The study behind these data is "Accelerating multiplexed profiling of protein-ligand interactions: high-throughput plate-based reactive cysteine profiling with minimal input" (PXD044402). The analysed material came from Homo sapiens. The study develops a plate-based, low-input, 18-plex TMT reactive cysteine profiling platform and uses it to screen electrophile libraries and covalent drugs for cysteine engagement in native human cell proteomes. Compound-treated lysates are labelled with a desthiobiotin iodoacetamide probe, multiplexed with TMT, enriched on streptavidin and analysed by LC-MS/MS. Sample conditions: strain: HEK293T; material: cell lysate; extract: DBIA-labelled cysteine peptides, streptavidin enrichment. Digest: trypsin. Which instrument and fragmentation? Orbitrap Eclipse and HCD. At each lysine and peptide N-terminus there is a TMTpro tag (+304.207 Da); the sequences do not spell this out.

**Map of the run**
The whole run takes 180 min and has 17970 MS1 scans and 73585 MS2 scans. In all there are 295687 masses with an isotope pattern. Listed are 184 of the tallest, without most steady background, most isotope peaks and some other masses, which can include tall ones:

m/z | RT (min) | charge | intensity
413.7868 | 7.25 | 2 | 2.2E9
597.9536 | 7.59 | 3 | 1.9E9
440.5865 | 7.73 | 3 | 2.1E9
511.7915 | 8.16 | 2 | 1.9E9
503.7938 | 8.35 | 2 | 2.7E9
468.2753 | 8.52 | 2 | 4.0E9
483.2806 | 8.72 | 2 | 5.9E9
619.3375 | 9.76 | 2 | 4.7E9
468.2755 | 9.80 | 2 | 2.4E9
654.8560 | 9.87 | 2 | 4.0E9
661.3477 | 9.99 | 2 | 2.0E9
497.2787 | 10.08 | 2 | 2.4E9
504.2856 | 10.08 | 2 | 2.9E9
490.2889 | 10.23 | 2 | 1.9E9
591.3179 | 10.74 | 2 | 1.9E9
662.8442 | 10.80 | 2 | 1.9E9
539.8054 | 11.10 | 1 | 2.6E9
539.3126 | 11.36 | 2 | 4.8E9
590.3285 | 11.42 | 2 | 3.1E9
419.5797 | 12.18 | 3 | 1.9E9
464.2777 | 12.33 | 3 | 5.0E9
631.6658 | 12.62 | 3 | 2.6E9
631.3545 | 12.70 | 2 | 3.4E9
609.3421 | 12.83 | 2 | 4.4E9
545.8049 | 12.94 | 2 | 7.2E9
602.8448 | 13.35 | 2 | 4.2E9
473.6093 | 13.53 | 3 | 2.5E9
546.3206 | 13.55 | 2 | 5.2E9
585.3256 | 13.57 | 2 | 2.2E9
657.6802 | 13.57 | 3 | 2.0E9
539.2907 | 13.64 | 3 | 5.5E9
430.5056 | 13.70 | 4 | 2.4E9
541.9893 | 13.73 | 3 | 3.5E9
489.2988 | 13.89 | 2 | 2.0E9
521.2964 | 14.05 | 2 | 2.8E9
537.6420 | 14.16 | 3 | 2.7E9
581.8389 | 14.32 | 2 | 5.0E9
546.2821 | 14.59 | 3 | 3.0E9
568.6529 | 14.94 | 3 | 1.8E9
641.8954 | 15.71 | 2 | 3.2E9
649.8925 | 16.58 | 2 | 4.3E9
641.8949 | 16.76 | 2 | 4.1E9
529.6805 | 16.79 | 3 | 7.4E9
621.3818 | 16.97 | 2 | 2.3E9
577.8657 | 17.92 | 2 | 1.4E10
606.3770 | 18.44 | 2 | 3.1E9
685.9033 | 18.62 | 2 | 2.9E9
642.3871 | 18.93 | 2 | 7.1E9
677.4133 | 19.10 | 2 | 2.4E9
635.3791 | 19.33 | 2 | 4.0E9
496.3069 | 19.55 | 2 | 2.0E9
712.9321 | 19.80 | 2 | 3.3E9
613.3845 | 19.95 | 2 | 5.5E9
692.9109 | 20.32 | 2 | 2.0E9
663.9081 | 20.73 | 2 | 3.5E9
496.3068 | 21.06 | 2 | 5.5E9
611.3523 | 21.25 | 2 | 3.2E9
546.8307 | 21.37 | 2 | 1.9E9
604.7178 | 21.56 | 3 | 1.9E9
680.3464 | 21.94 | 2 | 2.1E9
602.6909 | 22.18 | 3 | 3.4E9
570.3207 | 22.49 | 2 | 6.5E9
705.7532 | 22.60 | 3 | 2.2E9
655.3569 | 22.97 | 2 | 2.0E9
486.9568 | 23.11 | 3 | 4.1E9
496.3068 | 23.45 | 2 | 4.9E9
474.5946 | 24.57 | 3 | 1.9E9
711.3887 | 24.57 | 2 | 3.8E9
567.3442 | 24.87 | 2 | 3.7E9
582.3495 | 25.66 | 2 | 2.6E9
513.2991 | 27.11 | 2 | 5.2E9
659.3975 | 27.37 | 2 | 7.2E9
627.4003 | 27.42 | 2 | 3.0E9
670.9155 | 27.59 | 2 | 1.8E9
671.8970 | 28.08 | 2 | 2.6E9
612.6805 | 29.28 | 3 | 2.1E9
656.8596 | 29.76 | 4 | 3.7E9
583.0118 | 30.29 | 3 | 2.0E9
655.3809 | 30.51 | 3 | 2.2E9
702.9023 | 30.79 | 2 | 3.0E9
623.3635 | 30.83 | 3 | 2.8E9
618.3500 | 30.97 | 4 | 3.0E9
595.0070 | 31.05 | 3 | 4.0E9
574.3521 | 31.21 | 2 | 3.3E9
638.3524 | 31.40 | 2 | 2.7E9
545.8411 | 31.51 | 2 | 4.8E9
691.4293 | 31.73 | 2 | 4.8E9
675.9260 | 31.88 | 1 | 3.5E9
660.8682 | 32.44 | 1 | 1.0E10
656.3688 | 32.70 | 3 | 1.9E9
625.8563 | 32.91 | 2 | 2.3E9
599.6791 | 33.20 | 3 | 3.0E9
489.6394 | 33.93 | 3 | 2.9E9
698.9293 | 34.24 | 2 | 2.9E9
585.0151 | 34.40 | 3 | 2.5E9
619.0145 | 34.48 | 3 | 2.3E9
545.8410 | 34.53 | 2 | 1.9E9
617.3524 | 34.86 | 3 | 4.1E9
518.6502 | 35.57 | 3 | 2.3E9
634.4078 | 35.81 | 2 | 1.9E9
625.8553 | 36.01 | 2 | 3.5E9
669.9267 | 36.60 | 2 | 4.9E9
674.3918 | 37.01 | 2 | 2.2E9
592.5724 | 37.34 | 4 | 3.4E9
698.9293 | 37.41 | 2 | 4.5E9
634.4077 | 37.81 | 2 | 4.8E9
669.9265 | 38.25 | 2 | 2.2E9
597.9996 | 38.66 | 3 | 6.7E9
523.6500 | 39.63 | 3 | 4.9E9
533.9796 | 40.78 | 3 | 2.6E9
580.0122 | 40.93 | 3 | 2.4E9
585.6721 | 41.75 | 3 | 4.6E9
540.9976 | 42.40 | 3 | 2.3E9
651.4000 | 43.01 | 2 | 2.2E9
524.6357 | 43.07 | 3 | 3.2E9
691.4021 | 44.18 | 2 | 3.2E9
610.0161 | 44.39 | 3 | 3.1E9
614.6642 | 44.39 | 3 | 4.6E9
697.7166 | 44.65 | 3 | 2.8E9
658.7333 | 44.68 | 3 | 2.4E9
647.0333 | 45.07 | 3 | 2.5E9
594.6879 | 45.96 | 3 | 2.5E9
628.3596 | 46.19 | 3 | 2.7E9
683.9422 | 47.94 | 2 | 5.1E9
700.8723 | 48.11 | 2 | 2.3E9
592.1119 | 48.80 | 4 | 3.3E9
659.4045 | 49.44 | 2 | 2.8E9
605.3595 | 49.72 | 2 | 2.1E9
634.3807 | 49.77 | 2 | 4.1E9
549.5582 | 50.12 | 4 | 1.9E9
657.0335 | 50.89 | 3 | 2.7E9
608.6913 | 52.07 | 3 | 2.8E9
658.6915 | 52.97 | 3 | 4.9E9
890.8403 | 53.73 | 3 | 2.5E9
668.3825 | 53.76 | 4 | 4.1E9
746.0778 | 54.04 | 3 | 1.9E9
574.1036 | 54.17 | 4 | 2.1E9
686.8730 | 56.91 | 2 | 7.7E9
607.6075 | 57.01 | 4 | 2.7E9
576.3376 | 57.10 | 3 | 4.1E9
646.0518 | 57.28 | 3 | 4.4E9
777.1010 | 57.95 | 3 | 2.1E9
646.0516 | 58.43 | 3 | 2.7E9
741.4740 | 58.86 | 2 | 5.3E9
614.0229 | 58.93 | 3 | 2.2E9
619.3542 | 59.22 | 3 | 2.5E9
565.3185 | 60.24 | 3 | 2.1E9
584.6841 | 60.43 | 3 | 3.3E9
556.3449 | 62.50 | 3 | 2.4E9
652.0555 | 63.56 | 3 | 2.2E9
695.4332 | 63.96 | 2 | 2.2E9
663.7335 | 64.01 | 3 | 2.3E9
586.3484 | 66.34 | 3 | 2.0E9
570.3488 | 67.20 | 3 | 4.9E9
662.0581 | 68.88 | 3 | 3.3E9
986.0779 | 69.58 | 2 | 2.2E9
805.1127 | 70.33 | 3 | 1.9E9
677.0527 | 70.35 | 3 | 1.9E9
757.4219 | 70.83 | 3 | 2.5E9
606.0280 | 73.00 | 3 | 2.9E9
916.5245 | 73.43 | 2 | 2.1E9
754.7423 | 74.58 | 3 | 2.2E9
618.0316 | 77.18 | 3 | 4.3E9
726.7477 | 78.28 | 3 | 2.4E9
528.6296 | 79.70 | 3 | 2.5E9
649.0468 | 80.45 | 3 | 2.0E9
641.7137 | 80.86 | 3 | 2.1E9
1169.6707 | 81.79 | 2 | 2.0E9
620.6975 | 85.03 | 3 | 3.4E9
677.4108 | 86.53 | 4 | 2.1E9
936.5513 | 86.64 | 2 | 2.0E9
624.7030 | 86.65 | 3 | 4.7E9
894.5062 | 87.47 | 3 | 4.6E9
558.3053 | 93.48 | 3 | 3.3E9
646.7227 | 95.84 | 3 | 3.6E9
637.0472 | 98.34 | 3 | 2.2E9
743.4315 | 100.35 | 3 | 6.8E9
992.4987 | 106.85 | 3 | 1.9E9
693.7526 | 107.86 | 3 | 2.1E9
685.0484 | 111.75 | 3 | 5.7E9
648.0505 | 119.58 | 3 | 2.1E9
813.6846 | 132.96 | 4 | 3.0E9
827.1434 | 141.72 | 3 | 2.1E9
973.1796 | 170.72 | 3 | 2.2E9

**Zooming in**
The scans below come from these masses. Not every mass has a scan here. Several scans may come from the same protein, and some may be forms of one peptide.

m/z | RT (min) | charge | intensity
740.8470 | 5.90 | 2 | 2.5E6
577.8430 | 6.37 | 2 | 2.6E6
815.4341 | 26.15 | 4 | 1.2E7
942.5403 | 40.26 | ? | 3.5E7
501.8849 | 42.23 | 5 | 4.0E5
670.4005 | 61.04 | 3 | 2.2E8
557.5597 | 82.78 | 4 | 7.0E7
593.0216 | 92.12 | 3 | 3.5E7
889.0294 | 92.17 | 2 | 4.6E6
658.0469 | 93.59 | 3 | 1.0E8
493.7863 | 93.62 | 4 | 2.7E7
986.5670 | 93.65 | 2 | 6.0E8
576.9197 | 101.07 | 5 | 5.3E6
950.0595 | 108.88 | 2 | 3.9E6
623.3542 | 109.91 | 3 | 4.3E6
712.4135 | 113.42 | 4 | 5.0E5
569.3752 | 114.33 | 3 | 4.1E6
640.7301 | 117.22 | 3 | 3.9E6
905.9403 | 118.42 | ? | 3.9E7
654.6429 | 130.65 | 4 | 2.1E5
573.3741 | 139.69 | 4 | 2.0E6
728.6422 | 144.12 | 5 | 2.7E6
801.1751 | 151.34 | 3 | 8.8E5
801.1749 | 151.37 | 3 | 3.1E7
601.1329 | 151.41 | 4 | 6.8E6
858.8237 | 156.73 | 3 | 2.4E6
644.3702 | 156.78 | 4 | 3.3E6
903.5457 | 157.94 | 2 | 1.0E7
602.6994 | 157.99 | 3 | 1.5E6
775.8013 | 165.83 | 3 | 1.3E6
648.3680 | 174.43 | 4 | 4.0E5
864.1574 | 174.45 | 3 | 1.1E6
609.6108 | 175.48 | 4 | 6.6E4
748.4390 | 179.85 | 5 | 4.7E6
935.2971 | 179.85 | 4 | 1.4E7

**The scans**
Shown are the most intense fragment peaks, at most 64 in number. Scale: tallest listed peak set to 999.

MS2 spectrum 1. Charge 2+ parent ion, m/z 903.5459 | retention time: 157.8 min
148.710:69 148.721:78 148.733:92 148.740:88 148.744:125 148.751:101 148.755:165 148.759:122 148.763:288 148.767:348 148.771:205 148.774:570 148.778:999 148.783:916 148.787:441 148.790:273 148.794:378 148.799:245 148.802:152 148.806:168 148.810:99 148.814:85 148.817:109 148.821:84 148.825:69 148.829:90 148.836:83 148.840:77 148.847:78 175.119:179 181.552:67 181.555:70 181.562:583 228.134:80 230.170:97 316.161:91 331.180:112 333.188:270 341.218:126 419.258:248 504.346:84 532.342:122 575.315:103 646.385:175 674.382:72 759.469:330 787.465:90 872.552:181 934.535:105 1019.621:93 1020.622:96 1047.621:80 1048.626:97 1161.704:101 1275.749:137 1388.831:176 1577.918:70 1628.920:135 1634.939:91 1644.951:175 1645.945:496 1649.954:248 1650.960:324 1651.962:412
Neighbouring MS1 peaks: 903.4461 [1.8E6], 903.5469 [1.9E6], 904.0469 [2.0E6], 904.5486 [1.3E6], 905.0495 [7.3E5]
Candidates, best first:
1) NLNLIFIVLETGR (0.99)
From: SOSS complex subunit B1 (NABP2, Q9BQ15)
Peak assignments: y1+ (175.119); y3+ (333.188); y5+ (575.315); y6+ (674.382); y7+ (787.465); y8+ (934.535); y9+ (1047.621); b1+ (419.258); b2+ (532.342); b3+ (646.385); b4+ (759.469); b5+ (872.552); b6+ (1019.621); y3-NH3+ (316.161); a2+ (504.346); b6+ isotope (1020.622); y9+ isotope (1048.626)

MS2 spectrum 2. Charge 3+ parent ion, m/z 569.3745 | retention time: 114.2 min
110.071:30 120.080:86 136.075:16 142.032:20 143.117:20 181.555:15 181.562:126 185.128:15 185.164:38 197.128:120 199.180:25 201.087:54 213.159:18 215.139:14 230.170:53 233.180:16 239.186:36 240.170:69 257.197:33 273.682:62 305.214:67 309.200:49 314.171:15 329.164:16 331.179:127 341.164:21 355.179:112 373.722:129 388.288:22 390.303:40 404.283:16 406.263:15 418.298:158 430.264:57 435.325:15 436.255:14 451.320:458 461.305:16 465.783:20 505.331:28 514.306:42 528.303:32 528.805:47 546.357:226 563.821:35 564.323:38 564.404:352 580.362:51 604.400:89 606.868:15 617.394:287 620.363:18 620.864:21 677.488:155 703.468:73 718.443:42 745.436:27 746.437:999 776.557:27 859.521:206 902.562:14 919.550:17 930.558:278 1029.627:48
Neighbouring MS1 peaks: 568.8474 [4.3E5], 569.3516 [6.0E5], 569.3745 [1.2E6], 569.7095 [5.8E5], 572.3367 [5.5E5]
Candidates, best first:
1) IQAELAVILK (0.99)
From: Nuclear mitotic apparatus protein 1 (NUMA1, Q14980)
Peak assignments: y1+ (451.320); y2+ (564.404); y3+ (677.488); y4+ (776.557); b1+ (418.298); b2+ (546.357); b3+ (617.394); b4+ (746.437); b5+ (859.521); b6+ (930.558); b7+ (1029.627); a1+ (390.303); a4+ (718.443); a6+ (902.562); internal LA (185.128); internal VI-CO (185.164); internal AE (201.087); internal VI (213.159); internal AEL (314.171); cleaved tag (305.214)

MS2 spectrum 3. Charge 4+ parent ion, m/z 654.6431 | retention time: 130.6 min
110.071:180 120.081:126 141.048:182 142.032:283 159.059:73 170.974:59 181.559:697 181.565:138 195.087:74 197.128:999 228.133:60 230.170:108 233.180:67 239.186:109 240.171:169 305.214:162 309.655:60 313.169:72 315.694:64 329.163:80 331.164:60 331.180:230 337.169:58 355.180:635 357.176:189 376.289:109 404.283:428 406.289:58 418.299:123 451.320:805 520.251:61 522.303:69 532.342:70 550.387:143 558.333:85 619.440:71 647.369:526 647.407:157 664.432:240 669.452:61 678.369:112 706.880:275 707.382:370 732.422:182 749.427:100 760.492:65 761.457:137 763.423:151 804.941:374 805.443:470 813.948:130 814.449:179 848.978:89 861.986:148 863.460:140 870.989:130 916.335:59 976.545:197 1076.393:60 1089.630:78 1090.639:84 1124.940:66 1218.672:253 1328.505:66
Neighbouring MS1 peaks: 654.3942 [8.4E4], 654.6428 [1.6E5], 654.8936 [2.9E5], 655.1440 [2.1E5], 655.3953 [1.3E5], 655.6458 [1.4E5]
Candidates, best first:
1) IAQDMLLEHGITLVINVK (0.99)
From: 1-phosphatidylinositol 3-phosphate 5-kinase (PIKFYVE, Q9Y2I7)
Peak assignments: y1+ (451.320); y2+ (550.387); y3+ (664.432); b1+ (418.299); b4+ (732.422); b5+ (863.460); b6+ (976.545); b7+ (1089.630); b8+ (1218.672); b9++ (678.369); b10++ (706.880); b11++ (763.423); b12++ (813.948); y3-NH3+ (647.407); y4-NH3+ (760.492); b12-H2O++ (804.941); immonium H (110.071); cleaved tag (305.214); b10++ isotope (707.382); b12-H2O++ isotope (805.443); b12++ isotope (814.449); b7+ isotope (1090.639)

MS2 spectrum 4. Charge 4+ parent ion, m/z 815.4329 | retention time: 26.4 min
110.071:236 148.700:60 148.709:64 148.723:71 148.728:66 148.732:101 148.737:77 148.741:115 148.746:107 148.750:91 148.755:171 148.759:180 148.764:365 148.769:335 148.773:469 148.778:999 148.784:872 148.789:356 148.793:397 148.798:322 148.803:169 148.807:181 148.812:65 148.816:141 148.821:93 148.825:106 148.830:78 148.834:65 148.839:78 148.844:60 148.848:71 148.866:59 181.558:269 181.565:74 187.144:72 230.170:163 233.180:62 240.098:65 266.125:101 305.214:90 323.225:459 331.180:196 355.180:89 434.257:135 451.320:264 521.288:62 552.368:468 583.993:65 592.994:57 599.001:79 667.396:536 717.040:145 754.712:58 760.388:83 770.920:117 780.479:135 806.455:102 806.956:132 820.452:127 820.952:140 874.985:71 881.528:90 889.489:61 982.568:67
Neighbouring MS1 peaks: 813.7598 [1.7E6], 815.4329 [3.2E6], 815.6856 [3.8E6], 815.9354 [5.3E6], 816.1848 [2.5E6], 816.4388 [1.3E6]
Candidates, best first: not identified

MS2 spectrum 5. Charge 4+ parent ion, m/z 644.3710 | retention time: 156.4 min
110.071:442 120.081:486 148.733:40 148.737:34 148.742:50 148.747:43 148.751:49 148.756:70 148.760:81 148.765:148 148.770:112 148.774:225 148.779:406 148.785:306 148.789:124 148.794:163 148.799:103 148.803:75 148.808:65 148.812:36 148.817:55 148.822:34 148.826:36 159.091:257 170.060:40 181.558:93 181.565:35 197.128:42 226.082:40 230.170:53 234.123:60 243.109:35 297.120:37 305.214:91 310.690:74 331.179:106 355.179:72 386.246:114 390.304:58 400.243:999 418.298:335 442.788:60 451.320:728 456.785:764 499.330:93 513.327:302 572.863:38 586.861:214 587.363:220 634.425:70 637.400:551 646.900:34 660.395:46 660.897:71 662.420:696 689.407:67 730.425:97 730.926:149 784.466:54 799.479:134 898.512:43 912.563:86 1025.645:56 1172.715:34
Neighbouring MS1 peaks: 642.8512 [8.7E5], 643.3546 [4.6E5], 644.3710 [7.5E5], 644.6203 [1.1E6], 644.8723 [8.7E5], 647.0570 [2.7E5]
Candidates, best first:
1) LPFHLIFFGTAQNFWK (0.99)
From: Kinetochore-associated protein 1 (KNTC1, P50748)
Peak assignments: y1+ (451.320); y2+ (637.400); y3+ (784.466); y4+ (898.512); b1+ (418.298); b3+ (662.420); b4+ (799.479); b4++ (400.243); b5+ (912.563); b5++ (456.785); b6+ (1025.645); b6++ (513.327); b7+ (1172.715); b7++ (586.861); b8++ (660.395); y2-NH3++ (310.690); b10-H2O++ (730.425); a1+ (390.304); a3+ (634.425); internal QN (243.109); immonium H (110.071); immonium F (120.081); immonium W (159.091); cleaved tag (305.214); b7++ isotope (587.363); b8++ isotope (660.897); b10-H2O++ isotope (730.926)

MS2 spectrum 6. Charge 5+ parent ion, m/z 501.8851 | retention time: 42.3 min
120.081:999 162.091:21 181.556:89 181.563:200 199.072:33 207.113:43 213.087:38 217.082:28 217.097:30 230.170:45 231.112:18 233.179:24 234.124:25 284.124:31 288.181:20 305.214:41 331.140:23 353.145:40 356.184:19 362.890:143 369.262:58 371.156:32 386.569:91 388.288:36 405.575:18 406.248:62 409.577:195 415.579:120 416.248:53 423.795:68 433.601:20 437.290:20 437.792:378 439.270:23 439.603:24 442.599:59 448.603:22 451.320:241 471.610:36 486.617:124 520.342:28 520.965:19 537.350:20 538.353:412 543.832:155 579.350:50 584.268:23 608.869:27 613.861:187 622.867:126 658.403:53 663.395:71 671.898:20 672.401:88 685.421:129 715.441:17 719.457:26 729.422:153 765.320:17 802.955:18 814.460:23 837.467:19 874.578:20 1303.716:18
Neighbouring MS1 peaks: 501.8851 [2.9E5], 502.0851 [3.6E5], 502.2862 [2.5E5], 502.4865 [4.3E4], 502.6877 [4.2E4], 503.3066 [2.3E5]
Candidates, best first:
1) KHPDASVNFSEFSK (0.99)
From: High mobility group protein B1 (HMGB1, P09429)
Peak assignments: y1+ (451.320); y2+ (538.353); y3+ (685.421); y4+ (814.460); b1++ (369.262); b2+ (874.578); b2++ (437.792); b4++ (543.832); b4+++ (362.890); b5++ (579.350); b5+++ (386.569); b6++ (622.867); b6+++ (415.579); b7++ (672.401); b7+++ (448.603); b8++ (729.422); b8+++ (486.617); b9++ (802.955); y2-H2O+ (520.342); b6-H2O++ (613.861); b7-H2O++ (663.395); b10-H2O++ (837.467); internal SE-H2O (199.072); internal PD (213.087); internal SE (217.082); internal PDA (284.124); internal PDAS (371.156); internal PDASVN (584.268); immonium F (120.081); cleaved tag (305.214)

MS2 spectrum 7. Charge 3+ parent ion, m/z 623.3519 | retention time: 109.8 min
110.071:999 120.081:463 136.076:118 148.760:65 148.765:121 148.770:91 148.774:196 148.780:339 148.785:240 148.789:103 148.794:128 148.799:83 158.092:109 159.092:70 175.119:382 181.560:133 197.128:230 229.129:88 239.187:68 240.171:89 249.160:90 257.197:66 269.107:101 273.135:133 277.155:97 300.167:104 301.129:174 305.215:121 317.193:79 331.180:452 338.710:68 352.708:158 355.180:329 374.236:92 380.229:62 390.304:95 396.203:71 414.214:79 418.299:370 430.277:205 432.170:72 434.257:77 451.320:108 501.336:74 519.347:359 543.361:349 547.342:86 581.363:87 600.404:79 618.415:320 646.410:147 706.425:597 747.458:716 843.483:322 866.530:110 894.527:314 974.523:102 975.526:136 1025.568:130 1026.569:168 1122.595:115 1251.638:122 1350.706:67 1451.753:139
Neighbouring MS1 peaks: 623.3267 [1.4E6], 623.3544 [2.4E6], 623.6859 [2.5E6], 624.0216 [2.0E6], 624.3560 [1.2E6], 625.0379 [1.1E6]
Candidates, best first:
1) LTVEFMHYIIAAR (0.99)
From: Pescadillo homolog (PES1, O00541)
Peak assignments: y1+ (175.119); y3+ (317.193); y4+ (430.277); y5+ (543.361); y6+ (706.425); y7+ (843.483); y8+ (974.523); b1+ (418.299); b2+ (519.347); b3+ (618.415); b4+ (747.458); b5+ (894.527); b6+ (1025.568); y1-NH3+ (158.092); y2-NH3+ (229.129); y3-NH3+ (300.167); b2-H2O+ (501.336); b3-H2O+ (600.404); a1+ (390.304); a5+ (866.530); internal YI-CO (249.160); internal MH (269.107); internal HY-CO (273.135); internal YI (277.155); internal HY (301.129); internal HYI (414.214); internal MHY (432.170); immonium H (110.071); immonium F (120.081); immonium Y (136.076); cleaved tag (305.215)

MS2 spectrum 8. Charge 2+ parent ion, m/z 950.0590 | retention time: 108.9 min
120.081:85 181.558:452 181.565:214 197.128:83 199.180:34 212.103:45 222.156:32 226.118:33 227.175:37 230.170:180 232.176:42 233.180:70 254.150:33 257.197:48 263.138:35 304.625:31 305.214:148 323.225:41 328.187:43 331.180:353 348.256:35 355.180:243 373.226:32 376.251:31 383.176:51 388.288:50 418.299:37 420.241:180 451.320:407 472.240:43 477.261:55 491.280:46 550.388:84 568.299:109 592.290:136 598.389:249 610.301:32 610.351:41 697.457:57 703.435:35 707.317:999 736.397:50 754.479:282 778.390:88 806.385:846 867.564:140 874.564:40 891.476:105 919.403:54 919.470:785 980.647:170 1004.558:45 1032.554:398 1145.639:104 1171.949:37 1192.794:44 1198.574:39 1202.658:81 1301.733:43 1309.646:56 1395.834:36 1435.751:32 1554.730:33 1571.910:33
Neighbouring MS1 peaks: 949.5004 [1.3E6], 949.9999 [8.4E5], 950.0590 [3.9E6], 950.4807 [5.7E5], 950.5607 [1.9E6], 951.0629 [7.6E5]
Candidates, best first:
1) DGDDVIIIGVFK (0.99)
From: Protein disulfide-isomerase A4 (PDIA4, P13667)
Peak assignments: y1+ (451.320); y2+ (598.389); y3+ (697.457); y4+ (754.479); y5+ (867.564); y6+ (980.647); y8+ (1192.794); b1+ (420.241); b2+ (477.261); b3+ (592.290); b4+ (707.317); b5+ (806.385); b6+ (919.470); b7+ (1032.554); b8+ (1145.639); b9+ (1202.658); b10+ (1301.733); a5+ (778.390); a6+ (891.476); a7+ (1004.558); internal II-CO (199.180); internal II (227.175); internal DVI (328.187); immonium F (120.081); cleaved tag (305.214)

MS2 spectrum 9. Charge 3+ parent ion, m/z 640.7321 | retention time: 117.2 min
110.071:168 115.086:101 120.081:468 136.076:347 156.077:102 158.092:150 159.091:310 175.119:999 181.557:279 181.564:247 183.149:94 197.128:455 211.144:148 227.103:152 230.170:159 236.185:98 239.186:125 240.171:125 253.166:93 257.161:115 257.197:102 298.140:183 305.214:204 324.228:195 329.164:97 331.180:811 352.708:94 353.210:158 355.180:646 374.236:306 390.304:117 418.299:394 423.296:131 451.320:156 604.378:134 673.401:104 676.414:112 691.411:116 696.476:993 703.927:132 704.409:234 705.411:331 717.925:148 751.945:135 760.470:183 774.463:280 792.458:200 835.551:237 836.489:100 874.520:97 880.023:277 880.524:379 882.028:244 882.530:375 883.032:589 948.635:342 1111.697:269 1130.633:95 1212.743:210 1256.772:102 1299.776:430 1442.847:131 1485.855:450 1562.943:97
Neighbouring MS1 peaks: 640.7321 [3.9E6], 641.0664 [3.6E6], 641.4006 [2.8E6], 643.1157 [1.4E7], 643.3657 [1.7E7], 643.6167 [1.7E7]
Candidates, best first:
1) LWSTYLRPLLVVR (0.99)
From: Glutaminyl-peptide cyclotransferase-like protein (QPCTL, Q9NXS2)
Peak assignments: y1+ (175.119); y6+ (696.476); y12++ (751.945); b1+ (418.299); b2+ (604.378); b3+ (691.411); b4+ (792.458); b9++ (717.925); b10++ (774.463); y1-NH3+ (158.092); y2-NH3+ (257.161); y7-NH3+ (835.551); y8-NH3+ (948.635); y9-NH3+ (1111.697); y10-NH3+ (1212.743); y11-NH3+ (1299.776); y12-NH3+ (1485.855); b3-H2O+ (673.401); a1+ (390.304); internal PL-CO (183.149); internal PL (211.144); internal PLL (324.228); internal PLLV (423.296); immonium Y (136.076); immonium W (159.091); cleaved tag (305.214)

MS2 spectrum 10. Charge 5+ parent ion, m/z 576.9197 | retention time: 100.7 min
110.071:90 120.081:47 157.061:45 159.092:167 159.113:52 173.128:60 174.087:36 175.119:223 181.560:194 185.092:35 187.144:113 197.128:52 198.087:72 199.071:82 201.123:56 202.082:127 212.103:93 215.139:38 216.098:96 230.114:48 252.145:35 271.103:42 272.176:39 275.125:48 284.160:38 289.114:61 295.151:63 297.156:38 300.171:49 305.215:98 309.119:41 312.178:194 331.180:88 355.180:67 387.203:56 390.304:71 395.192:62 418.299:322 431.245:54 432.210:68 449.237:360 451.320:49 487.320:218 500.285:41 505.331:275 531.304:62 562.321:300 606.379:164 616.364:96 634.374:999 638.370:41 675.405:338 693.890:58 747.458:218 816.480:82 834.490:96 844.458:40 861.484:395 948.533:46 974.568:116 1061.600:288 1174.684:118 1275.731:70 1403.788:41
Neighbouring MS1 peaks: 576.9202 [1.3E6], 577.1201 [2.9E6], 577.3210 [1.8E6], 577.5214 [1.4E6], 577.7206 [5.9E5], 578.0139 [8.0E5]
Candidates, best first:
1) LSELSNSQQSVQTLSLWLIHHR (0.99)
From: Regulation of nuclear pre-mRNA domain-containing protein 1B (RPRD1B, Q9NQG5) (or a close relative)
Peak assignments: y1+ (175.119); y2+ (312.178); y3+ (449.237); y4+ (562.321); y5+ (675.405); y6+ (861.484); y6++ (431.245); y7+ (974.568); y8+ (1061.600); y8++ (531.304); y9+ (1174.684); y10+ (1275.731); y10++ (638.370); y11+ (1403.788); b1+ (418.299); b2+ (505.331); b3+ (634.374); b4+ (747.458); b5+ (834.490); b6+ (948.533); y2-NH3+ (295.151); y3-NH3+ (432.210); y6-NH3+ (844.458); y11-NH3++ (693.890); b2-H2O+ (487.320); b3-H2O+ (616.364); b5-H2O+ (816.480); a1+ (390.304); a3+ (606.379); internal LS-CO (173.128); internal SN-CO (174.087); internal TL-CO (187.144); internal TL-H2O (197.128); internal SQ-H2O (198.087); internal LS (201.123); internal SN (202.082); internal QT-H2O (212.103); internal TL (215.139); internal SQ (216.098); internal QT (230.114); internal SNS-H2O (271.103); internal LW-CO (272.176); internal HH (275.125); internal SNS (289.114); internal LW (300.171); internal SLW (387.203); internal LSLW (500.285); immonium H (110.071); immonium W (159.092); cleaved tag (305.215)

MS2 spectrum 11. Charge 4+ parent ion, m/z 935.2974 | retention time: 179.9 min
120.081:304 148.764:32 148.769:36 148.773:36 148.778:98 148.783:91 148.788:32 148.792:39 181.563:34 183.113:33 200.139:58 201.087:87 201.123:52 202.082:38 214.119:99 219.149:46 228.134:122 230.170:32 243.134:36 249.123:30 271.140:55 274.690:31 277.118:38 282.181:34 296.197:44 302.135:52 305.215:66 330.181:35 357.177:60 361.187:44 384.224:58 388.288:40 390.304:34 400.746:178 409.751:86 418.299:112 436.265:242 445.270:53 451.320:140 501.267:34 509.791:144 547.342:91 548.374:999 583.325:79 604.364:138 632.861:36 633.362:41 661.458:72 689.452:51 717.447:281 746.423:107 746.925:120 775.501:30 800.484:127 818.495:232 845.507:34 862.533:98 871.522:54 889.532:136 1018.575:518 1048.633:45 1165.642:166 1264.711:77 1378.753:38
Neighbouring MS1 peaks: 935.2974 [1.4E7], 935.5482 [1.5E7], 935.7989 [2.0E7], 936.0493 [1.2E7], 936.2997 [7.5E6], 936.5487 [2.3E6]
Candidates, best first:
1) IEGLTAEFVNLEFLSLINVGLISVSNLPK (0.99)
From: Acidic leucine-rich nuclear phosphoprotein 32 family member B (ANP32B, Q92688)
Peak assignments: y1+ (451.320); y2+ (548.374); y2++ (274.690); y3+ (661.458); y4+ (775.501); y5+ (862.533); y7+ (1048.633); b1+ (418.299); b2+ (547.342); b3+ (604.364); b4+ (717.447); b5+ (818.495); b6+ (889.532); b7+ (1018.575); b8+ (1165.642); b9+ (1264.711); b10+ (1378.753); y5-NH3+ (845.507); b5-H2O+ (800.484); b6-H2O+ (871.522); a1+ (390.304); a4+ (689.452); internal LS-H2O (183.113); internal NL-CO (200.139); internal AE (201.087); internal LS (201.123); internal SN (202.082); internal VN (214.119); internal NL (228.134); internal LE (243.134); internal EF-CO (249.123); internal NVG (271.140); internal EF (277.118); internal TAE (302.135); internal NLE (357.177); internal FVN (361.187); internal INVG (384.224); immonium F (120.081); cleaved tag (305.215)

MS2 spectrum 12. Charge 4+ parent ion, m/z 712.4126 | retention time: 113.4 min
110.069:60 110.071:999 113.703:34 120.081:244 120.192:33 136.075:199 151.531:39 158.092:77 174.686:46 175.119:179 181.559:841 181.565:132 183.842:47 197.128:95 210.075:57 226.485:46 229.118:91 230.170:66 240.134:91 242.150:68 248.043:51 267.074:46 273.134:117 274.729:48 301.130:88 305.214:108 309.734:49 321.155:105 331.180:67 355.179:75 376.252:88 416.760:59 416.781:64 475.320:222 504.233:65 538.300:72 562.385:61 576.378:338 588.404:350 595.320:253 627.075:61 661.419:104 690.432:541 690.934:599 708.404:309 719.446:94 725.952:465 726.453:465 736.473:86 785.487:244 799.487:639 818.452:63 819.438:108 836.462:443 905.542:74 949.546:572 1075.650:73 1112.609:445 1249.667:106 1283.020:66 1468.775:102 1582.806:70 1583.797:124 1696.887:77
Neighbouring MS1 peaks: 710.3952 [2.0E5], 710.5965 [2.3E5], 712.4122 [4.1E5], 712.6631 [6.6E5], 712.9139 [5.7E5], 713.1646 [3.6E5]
Candidates, best first:
1) AVLMKIDAFHYIQLGTVYR (0.99)
From: 5'-nucleotidase domain-containing protein 3 (NT5DC3, Q86UY8)
Peak assignments: y1+ (175.119); y4+ (538.300); y5+ (595.320); y6+ (708.404); y7+ (836.462); y8+ (949.546); y9+ (1112.609); y10+ (1249.667); y13+ (1582.806); b1+ (376.252); b2+ (475.320); b3+ (588.404); b4+ (719.446); b5++ (576.378); b7++ (690.432); b8++ (725.952); b9++ (799.487); y1-NH3+ (158.092); y2-NH3+ (321.155); y7-H2O+ (818.452); y7-NH3+ (819.438); internal ID (229.118); internal IQ (242.150); internal HY-CO (273.134); internal HY (301.130); internal KID (661.419); immonium H (110.071); immonium F (120.081); immonium Y (136.075); cleaved tag (305.214); b7++ isotope (690.934); b8++ isotope (726.453); y13+ isotope (1583.797)

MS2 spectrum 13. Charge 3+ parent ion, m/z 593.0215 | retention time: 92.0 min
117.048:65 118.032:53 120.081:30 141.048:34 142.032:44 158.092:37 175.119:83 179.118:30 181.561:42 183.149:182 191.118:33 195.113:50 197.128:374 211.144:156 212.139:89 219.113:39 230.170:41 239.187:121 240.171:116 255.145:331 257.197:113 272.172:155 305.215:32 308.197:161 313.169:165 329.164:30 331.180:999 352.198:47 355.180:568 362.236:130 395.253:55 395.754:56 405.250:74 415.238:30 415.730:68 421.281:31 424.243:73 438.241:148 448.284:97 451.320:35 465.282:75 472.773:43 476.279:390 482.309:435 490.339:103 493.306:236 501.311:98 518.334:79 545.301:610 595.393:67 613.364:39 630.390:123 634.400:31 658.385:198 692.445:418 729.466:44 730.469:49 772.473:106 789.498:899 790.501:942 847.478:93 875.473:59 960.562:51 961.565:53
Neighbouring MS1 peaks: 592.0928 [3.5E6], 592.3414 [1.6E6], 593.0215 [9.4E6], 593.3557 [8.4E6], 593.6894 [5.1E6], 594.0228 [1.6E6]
Candidates, best first:
1) AAAASGAAIPPLIPPR (0.90)
From: Insulin receptor substrate 4 (IRS4, O14654)
Peak assignments: y1+ (175.119); y2+ (272.172); y4+ (482.309); y5+ (595.393); y6+ (692.445); y7+ (789.498); y7++ (395.253); y1-NH3+ (158.092); y2-NH3+ (255.145); y3-NH3+ (352.198); y4-NH3+ (465.282); y7-NH3+ (772.473); b5-H2O+ (658.385); internal IPP (308.197); internal IPPL (421.281); internal PPLIP (518.334); cleaved tag (305.215); y7++ isotope (395.754)

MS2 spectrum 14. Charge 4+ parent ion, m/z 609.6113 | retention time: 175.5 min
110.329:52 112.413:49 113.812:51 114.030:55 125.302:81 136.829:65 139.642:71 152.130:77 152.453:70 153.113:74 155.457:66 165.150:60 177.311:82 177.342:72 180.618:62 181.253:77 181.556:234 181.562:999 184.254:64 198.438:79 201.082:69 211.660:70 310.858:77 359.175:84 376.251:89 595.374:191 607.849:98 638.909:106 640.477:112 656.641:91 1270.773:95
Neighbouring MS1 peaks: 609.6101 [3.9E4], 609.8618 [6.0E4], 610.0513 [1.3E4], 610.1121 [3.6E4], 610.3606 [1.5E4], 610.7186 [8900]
Candidates, best first: not identified

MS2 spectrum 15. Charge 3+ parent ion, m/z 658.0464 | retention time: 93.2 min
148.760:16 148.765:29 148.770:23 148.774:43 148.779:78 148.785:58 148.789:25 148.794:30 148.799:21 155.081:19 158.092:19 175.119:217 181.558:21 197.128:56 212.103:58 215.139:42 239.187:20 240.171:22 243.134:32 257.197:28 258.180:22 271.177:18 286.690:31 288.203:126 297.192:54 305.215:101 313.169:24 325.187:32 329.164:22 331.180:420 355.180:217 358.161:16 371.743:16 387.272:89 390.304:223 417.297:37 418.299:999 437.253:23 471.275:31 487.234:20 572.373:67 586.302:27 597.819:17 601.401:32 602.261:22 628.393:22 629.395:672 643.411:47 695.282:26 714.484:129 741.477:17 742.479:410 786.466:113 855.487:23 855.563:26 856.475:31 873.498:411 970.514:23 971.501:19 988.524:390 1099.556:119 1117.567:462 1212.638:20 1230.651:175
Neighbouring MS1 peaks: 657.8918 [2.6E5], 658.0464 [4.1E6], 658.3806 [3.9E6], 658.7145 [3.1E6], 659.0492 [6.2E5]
Candidates, best first:
1) LPQVAMATGQVLFHR (0.90)
From: Cyclin-L1 (CCNL1, Q9UK58)
Peak assignments: y1+ (175.119); y7+ (856.475); y11+ (1230.651); b1+ (418.299); b3+ (643.411); b4+ (742.479); y1-NH3+ (158.092); y11-H2O+ (1212.638); a1+ (390.304); a4+ (714.484); internal PQV (325.187); cleaved tag (305.215)

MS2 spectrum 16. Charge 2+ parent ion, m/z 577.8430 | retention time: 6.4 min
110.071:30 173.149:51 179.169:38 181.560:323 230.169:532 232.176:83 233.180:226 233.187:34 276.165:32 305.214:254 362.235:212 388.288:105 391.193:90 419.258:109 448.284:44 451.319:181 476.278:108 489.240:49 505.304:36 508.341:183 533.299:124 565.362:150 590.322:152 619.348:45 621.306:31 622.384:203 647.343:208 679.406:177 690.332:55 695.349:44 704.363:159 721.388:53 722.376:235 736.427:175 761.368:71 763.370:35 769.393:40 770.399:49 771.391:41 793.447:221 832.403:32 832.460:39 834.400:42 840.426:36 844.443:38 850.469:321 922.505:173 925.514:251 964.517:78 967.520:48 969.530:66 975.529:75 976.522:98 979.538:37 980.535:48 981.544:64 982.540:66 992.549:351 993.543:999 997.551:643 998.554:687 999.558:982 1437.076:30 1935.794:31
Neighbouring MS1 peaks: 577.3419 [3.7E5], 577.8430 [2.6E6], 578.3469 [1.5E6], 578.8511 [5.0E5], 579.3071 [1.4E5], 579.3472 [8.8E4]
Candidates, best first:
1) GGGGGGGK (0.95)
From: Cytoskeleton-associated protein 4 (CKAP4, Q07065) (or a close relative)
Peak assignments: y1+ (451.319); y2+ (508.341); y3+ (565.362); y4+ (622.384); y5+ (679.406); y6+ (736.427); y7+ (793.447); b1+ (362.235); b2+ (419.258); b3+ (476.278); b4+ (533.299); b5+ (590.322); b6+ (647.343); b7+ (704.363); a3+ (448.284); a4+ (505.304); a6+ (619.348); cleaved tag (305.214)

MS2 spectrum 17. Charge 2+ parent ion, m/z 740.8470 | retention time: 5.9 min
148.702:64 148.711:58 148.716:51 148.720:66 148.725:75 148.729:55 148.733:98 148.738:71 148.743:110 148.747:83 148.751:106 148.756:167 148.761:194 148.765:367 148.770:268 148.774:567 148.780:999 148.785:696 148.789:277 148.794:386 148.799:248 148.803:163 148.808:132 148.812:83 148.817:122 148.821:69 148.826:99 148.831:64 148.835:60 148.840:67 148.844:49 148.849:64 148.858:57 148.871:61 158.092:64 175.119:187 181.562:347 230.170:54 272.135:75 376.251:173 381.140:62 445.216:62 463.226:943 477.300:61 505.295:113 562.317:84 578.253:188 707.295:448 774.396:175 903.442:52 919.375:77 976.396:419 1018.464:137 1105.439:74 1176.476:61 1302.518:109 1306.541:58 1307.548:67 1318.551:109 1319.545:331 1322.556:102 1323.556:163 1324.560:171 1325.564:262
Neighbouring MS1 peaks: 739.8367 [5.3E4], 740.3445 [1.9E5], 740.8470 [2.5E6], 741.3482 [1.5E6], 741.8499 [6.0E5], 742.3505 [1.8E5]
Candidates, best first:
1) AEGPDEDSSNR (0.99)
From: Protein disulfide-isomerase A4 (PDIA4, P13667)
Peak assignments: y1+ (175.119); y4+ (463.226); y5+ (578.253); y6+ (707.295); y8+ (919.375); y9+ (976.396); y10+ (1105.439); b1+ (376.251); b2+ (505.295); b3+ (562.317); b5+ (774.396); b6+ (903.442); b7+ (1018.464); y1-NH3+ (158.092); y2-NH3+ (272.135); y4-H2O+ (445.216); a2+ (477.300)

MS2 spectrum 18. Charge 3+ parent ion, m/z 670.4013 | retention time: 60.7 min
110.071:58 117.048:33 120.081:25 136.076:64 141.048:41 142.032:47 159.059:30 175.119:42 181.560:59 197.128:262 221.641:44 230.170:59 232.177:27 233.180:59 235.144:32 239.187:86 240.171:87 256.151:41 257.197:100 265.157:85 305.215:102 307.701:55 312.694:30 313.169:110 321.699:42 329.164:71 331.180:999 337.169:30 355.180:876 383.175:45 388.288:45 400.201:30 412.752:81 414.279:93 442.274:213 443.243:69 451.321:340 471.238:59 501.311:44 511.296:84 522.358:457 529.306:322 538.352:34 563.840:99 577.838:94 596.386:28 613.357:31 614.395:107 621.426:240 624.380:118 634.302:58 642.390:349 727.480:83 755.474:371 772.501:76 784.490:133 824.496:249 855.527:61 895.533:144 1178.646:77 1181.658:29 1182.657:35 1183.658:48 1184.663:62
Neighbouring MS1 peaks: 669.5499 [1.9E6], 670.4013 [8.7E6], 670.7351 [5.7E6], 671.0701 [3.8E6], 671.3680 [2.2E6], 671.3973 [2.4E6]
Candidates, best first:
1) HGRSLALSVAVNVAPGR with an M+1 precursor (0.45)
From: Stalled ribosome sensor GCN1 (GCN1, Q92616), if the peptide is right
Peak assignments: y1+ (175.119); y6+ (613.357); b1+ (442.274); b1++ (221.641); b5+ (855.527); b8++ (563.840); b12++ (755.474); b7-H2O++ (511.296); a1+ (414.279); immonium H (110.071); cleaved tag (305.215)

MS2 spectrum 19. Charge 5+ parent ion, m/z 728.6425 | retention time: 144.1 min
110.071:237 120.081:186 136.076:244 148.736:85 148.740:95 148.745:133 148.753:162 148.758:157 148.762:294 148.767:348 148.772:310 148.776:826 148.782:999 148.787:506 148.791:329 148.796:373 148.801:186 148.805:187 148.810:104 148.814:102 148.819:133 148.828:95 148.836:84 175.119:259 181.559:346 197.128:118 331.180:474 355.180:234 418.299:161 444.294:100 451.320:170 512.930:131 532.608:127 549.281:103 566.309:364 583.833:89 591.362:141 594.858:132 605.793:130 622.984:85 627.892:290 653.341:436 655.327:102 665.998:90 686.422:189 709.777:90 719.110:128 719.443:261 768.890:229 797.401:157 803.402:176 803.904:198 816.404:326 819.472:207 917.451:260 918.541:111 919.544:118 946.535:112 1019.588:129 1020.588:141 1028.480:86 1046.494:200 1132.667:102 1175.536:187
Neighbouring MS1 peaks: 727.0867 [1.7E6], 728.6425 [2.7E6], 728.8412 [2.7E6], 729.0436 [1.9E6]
Candidates, best first:
1) ILELLRPDPNTGKVHTLLTVEVFGVIR with an M+1 precursor (0.90)
From: Splicing factor 3B subunit 3 (SF3B3, Q15393)
Peak assignments: y1+ (175.119); y4+ (444.294); y5+ (591.362); y7+ (819.472); y8+ (918.541); y9+ (1019.588); y10+ (1132.667); b1+ (418.299); b8++ (627.892); b14+++ (719.110); immonium H (110.071); immonium F (120.081); b14+++ isotope (719.443); y8+ isotope (919.544); y9+ isotope (1020.588)

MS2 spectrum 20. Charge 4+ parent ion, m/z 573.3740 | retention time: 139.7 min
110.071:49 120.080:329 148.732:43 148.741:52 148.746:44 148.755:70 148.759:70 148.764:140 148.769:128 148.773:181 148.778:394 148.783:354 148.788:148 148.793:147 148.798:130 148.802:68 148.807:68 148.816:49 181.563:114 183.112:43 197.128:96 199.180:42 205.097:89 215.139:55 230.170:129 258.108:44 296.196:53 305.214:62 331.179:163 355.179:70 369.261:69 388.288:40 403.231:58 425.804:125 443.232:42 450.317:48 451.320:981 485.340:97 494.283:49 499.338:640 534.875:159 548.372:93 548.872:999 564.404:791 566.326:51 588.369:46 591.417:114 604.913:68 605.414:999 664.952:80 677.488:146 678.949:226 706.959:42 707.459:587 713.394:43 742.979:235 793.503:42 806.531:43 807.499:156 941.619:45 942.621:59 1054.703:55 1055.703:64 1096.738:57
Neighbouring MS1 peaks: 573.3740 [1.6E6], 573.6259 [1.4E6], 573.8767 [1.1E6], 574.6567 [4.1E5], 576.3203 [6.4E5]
Candidates, best first:
1) KLFVLFGAEILK (0.99)
From: Transaldolase (TALDO1, P37837)
Peak assignments: y1+ (451.320); y2+ (564.404); y3+ (677.488); y4+ (806.531); b1++ (369.261); b2++ (425.804); b3++ (499.338); b4+ (1096.738); b4++ (548.872); b5++ (605.414); b6++ (678.949); b7++ (707.459); b8++ (742.979); b9++ (807.499); internal FG (205.097); internal GAE (258.108); immonium F (120.080); cleaved tag (305.214)

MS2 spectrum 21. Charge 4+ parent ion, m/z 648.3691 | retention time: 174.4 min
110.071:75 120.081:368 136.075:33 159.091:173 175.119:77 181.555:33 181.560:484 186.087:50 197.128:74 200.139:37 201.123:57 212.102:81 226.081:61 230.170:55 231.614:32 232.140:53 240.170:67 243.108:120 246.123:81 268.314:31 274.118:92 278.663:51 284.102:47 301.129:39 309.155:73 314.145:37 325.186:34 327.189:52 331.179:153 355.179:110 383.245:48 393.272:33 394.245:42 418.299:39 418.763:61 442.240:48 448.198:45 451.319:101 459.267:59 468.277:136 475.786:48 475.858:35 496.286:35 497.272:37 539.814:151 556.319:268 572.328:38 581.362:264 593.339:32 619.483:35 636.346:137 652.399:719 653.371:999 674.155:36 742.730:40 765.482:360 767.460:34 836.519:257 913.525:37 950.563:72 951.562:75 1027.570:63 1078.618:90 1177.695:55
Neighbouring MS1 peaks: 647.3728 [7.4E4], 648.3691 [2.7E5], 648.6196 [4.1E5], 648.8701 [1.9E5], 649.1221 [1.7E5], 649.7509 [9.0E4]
Candidates, best first:
1) YLALANQVLSWNFLPPNLGR (0.99)
From: Exportin-4 (XPO4, Q9C0E2)
Peak assignments: y1+ (175.119); y2+ (232.140); y4+ (459.267); y5+ (556.319); y5++ (278.663); y6+ (653.371); y6++ (327.189); y8+ (913.525); y9+ (1027.570); b1+ (468.277); b2+ (581.362); b3+ (652.399); b4+ (765.482); b5+ (836.519); b6+ (950.563); b7+ (1078.618); b8+ (1177.695); y4-NH3+ (442.240); y6-NH3+ (636.346); internal AN (186.087); internal LS (201.123); internal PN (212.102); internal NQ (243.108); internal SW-CO (246.123); internal SW (274.118); internal WN (301.129); internal PPN (309.155); internal ANQ (314.145); internal PNL (325.186); internal WNF (448.198); immonium F (120.081); immonium Y (136.075); immonium W (159.091); b6+ isotope (951.562)

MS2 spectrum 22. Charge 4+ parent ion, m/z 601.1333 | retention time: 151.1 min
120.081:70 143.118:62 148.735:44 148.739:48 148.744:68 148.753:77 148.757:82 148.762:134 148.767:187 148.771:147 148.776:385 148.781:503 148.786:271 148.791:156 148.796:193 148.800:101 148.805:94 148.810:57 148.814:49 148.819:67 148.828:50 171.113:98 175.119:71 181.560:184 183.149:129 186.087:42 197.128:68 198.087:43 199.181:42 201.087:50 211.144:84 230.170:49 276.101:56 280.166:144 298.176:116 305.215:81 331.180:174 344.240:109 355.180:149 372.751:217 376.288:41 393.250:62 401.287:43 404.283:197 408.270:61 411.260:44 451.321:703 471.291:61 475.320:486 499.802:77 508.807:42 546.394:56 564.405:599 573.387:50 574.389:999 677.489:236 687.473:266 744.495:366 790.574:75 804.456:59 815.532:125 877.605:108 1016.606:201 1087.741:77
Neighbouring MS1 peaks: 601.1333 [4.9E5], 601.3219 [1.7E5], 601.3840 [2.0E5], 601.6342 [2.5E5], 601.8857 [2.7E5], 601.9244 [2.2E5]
Candidates, best first:
1) VAVLGASGGIGQPLSLLLK (0.99)
From: Malate dehydrogenase, mitochondrial (MDH2, P40926)
Peak assignments: y1+ (451.321); y2+ (564.405); y3+ (677.489); y4+ (790.574); y5+ (877.605); y7+ (1087.741); b1+ (404.283); b2+ (475.320); b3+ (574.389); b4+ (687.473); b5+ (744.495); b6+ (815.532); b9+ (1016.606); a1+ (376.288); a3+ (546.394); internal AV-CO (143.118); internal AV (171.113); internal PL-CO (183.149); internal GQ (186.087); internal PL (211.144); internal PLS-H2O (280.166); internal PLS (298.176); internal PLSL (411.260); cleaved tag (305.215)

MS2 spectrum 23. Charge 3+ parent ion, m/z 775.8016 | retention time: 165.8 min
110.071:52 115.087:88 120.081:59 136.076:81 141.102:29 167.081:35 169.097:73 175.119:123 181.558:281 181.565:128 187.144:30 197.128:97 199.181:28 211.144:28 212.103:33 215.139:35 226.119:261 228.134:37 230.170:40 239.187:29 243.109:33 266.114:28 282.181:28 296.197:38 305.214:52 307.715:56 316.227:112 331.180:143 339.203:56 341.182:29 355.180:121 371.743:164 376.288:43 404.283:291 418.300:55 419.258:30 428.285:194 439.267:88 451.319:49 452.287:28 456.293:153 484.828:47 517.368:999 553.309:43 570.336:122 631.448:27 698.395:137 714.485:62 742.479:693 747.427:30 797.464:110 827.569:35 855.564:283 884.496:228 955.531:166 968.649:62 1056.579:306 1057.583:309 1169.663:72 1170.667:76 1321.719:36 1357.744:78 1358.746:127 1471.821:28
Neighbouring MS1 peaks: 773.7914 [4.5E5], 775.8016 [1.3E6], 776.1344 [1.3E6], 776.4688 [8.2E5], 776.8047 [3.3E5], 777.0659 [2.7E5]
Candidates, best first:
1) VLPQLISTITASVQNPALR (0.99)
From: Stalled ribosome sensor GCN1 (GCN1, Q92616)
Peak assignments: y1+ (175.119); y4+ (456.293); y5+ (570.336); y6+ (698.395); y7+ (797.464); y8+ (884.496); y9+ (955.531); y10+ (1056.579); y11+ (1169.663); y13+ (1357.744); b1+ (404.283); b2+ (517.368); b4+ (742.479); b5+ (855.564); b6+ (968.649); y4-NH3+ (439.267); y5-NH3+ (553.309); a1+ (376.288); a4+ (714.485); a5+ (827.569); internal PA-CO (141.102); internal PA (169.097); internal TI-CO (187.144); internal TI-H2O (197.128); internal LP (211.144); internal NP (212.103); internal TI (215.139); internal PQ (226.119); internal VQ (228.134); internal QN (243.109); internal PAL (282.181); internal LPQ (339.203); internal LPQL (452.287); cleaved tag (305.214); y10+ isotope (1057.583); y11+ isotope (1170.667); y13+ isotope (1358.746)

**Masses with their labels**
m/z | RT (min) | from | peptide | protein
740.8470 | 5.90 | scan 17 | AEGPDEDSSNR | PDIA4
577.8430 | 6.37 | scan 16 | GGGGGGGK | CKAP4 (or a close relative)
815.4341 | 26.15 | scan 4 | unknown | -
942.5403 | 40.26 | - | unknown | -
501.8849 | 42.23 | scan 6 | KHPDASVNFSEFSK | HMGB1
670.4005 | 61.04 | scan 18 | HGRSLALSVAVNVAPGR with an M+1 precursor (only a guess) | GCN1, if the peptide is right
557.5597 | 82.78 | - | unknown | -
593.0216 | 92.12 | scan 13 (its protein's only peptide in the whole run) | AAAASGAAIPPLIPPR | IRS4 (rests on one peptide)
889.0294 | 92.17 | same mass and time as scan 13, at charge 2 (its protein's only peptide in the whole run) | AAAASGAAIPPLIPPR | IRS4 (rests on one peptide)
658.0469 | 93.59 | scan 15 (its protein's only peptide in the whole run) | LPQVAMATGQVLFHR | CCNL1 (rests on one peptide)
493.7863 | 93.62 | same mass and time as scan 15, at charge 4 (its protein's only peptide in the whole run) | LPQVAMATGQVLFHR | CCNL1 (rests on one peptide)
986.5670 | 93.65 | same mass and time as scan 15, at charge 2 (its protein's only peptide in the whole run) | LPQVAMATGQVLFHR | CCNL1 (rests on one peptide)
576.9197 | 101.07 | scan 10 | LSELSNSQQSVQTLSLWLIHHR | RPRD1B (or a close relative)
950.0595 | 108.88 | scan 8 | DGDDVIIIGVFK | PDIA4
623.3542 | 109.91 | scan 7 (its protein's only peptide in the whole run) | LTVEFMHYIIAAR | PES1 (rests on one peptide)
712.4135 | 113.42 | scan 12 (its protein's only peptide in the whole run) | AVLMKIDAFHYIQLGTVYR | NT5DC3 (rests on one peptide)
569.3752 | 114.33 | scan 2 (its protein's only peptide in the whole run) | IQAELAVILK | NUMA1 (rests on one peptide)
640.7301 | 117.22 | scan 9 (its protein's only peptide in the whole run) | LWSTYLRPLLVVR | QPCTL (rests on one peptide)
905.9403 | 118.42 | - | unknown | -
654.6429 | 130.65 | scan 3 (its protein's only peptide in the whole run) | IAQDMLLEHGITLVINVK | PIKFYVE (rests on one peptide)
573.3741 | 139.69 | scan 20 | KLFVLFGAEILK | TALDO1
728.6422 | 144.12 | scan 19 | ILELLRPDPNTGKVHTLLTVEVFGVIR with an M+1 precursor | SF3B3
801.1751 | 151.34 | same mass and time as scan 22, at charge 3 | VAVLGASGGIGQPLSLLLK | MDH2
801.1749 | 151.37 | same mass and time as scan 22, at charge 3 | VAVLGASGGIGQPLSLLLK | MDH2
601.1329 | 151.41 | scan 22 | VAVLGASGGIGQPLSLLLK | MDH2
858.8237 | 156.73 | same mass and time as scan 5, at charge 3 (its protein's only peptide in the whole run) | LPFHLIFFGTAQNFWK | KNTC1 (rests on one peptide)
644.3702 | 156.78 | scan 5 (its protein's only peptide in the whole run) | LPFHLIFFGTAQNFWK | KNTC1 (rests on one peptide)
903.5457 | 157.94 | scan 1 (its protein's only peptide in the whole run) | NLNLIFIVLETGR | NABP2 (rests on one peptide)
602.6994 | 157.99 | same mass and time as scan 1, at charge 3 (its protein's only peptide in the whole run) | NLNLIFIVLETGR | NABP2 (rests on one peptide)
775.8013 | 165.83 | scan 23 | VLPQLISTITASVQNPALR | GCN1
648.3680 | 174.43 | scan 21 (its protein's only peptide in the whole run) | YLALANQVLSWNFLPPNLGR | XPO4 (rests on one peptide)
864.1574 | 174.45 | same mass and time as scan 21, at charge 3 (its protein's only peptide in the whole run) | YLALANQVLSWNFLPPNLGR | XPO4 (rests on one peptide)
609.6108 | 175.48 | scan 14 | unknown | -
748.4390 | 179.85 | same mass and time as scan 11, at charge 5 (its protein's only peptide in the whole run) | IEGLTAEFVNLEFLSLINVGLISVSNLPK | ANP32B (rests on one peptide)
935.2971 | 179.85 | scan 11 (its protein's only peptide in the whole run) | IEGLTAEFVNLEFLSLINVGLISVSNLPK | ANP32B (rests on one peptide)

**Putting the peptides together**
- Scans 8 and 17: 2 peptides of Protein disulfide-isomerase A4 (PDIA4, P13667). These scans cover residues 24-34 and 302-313 of its 645 residues.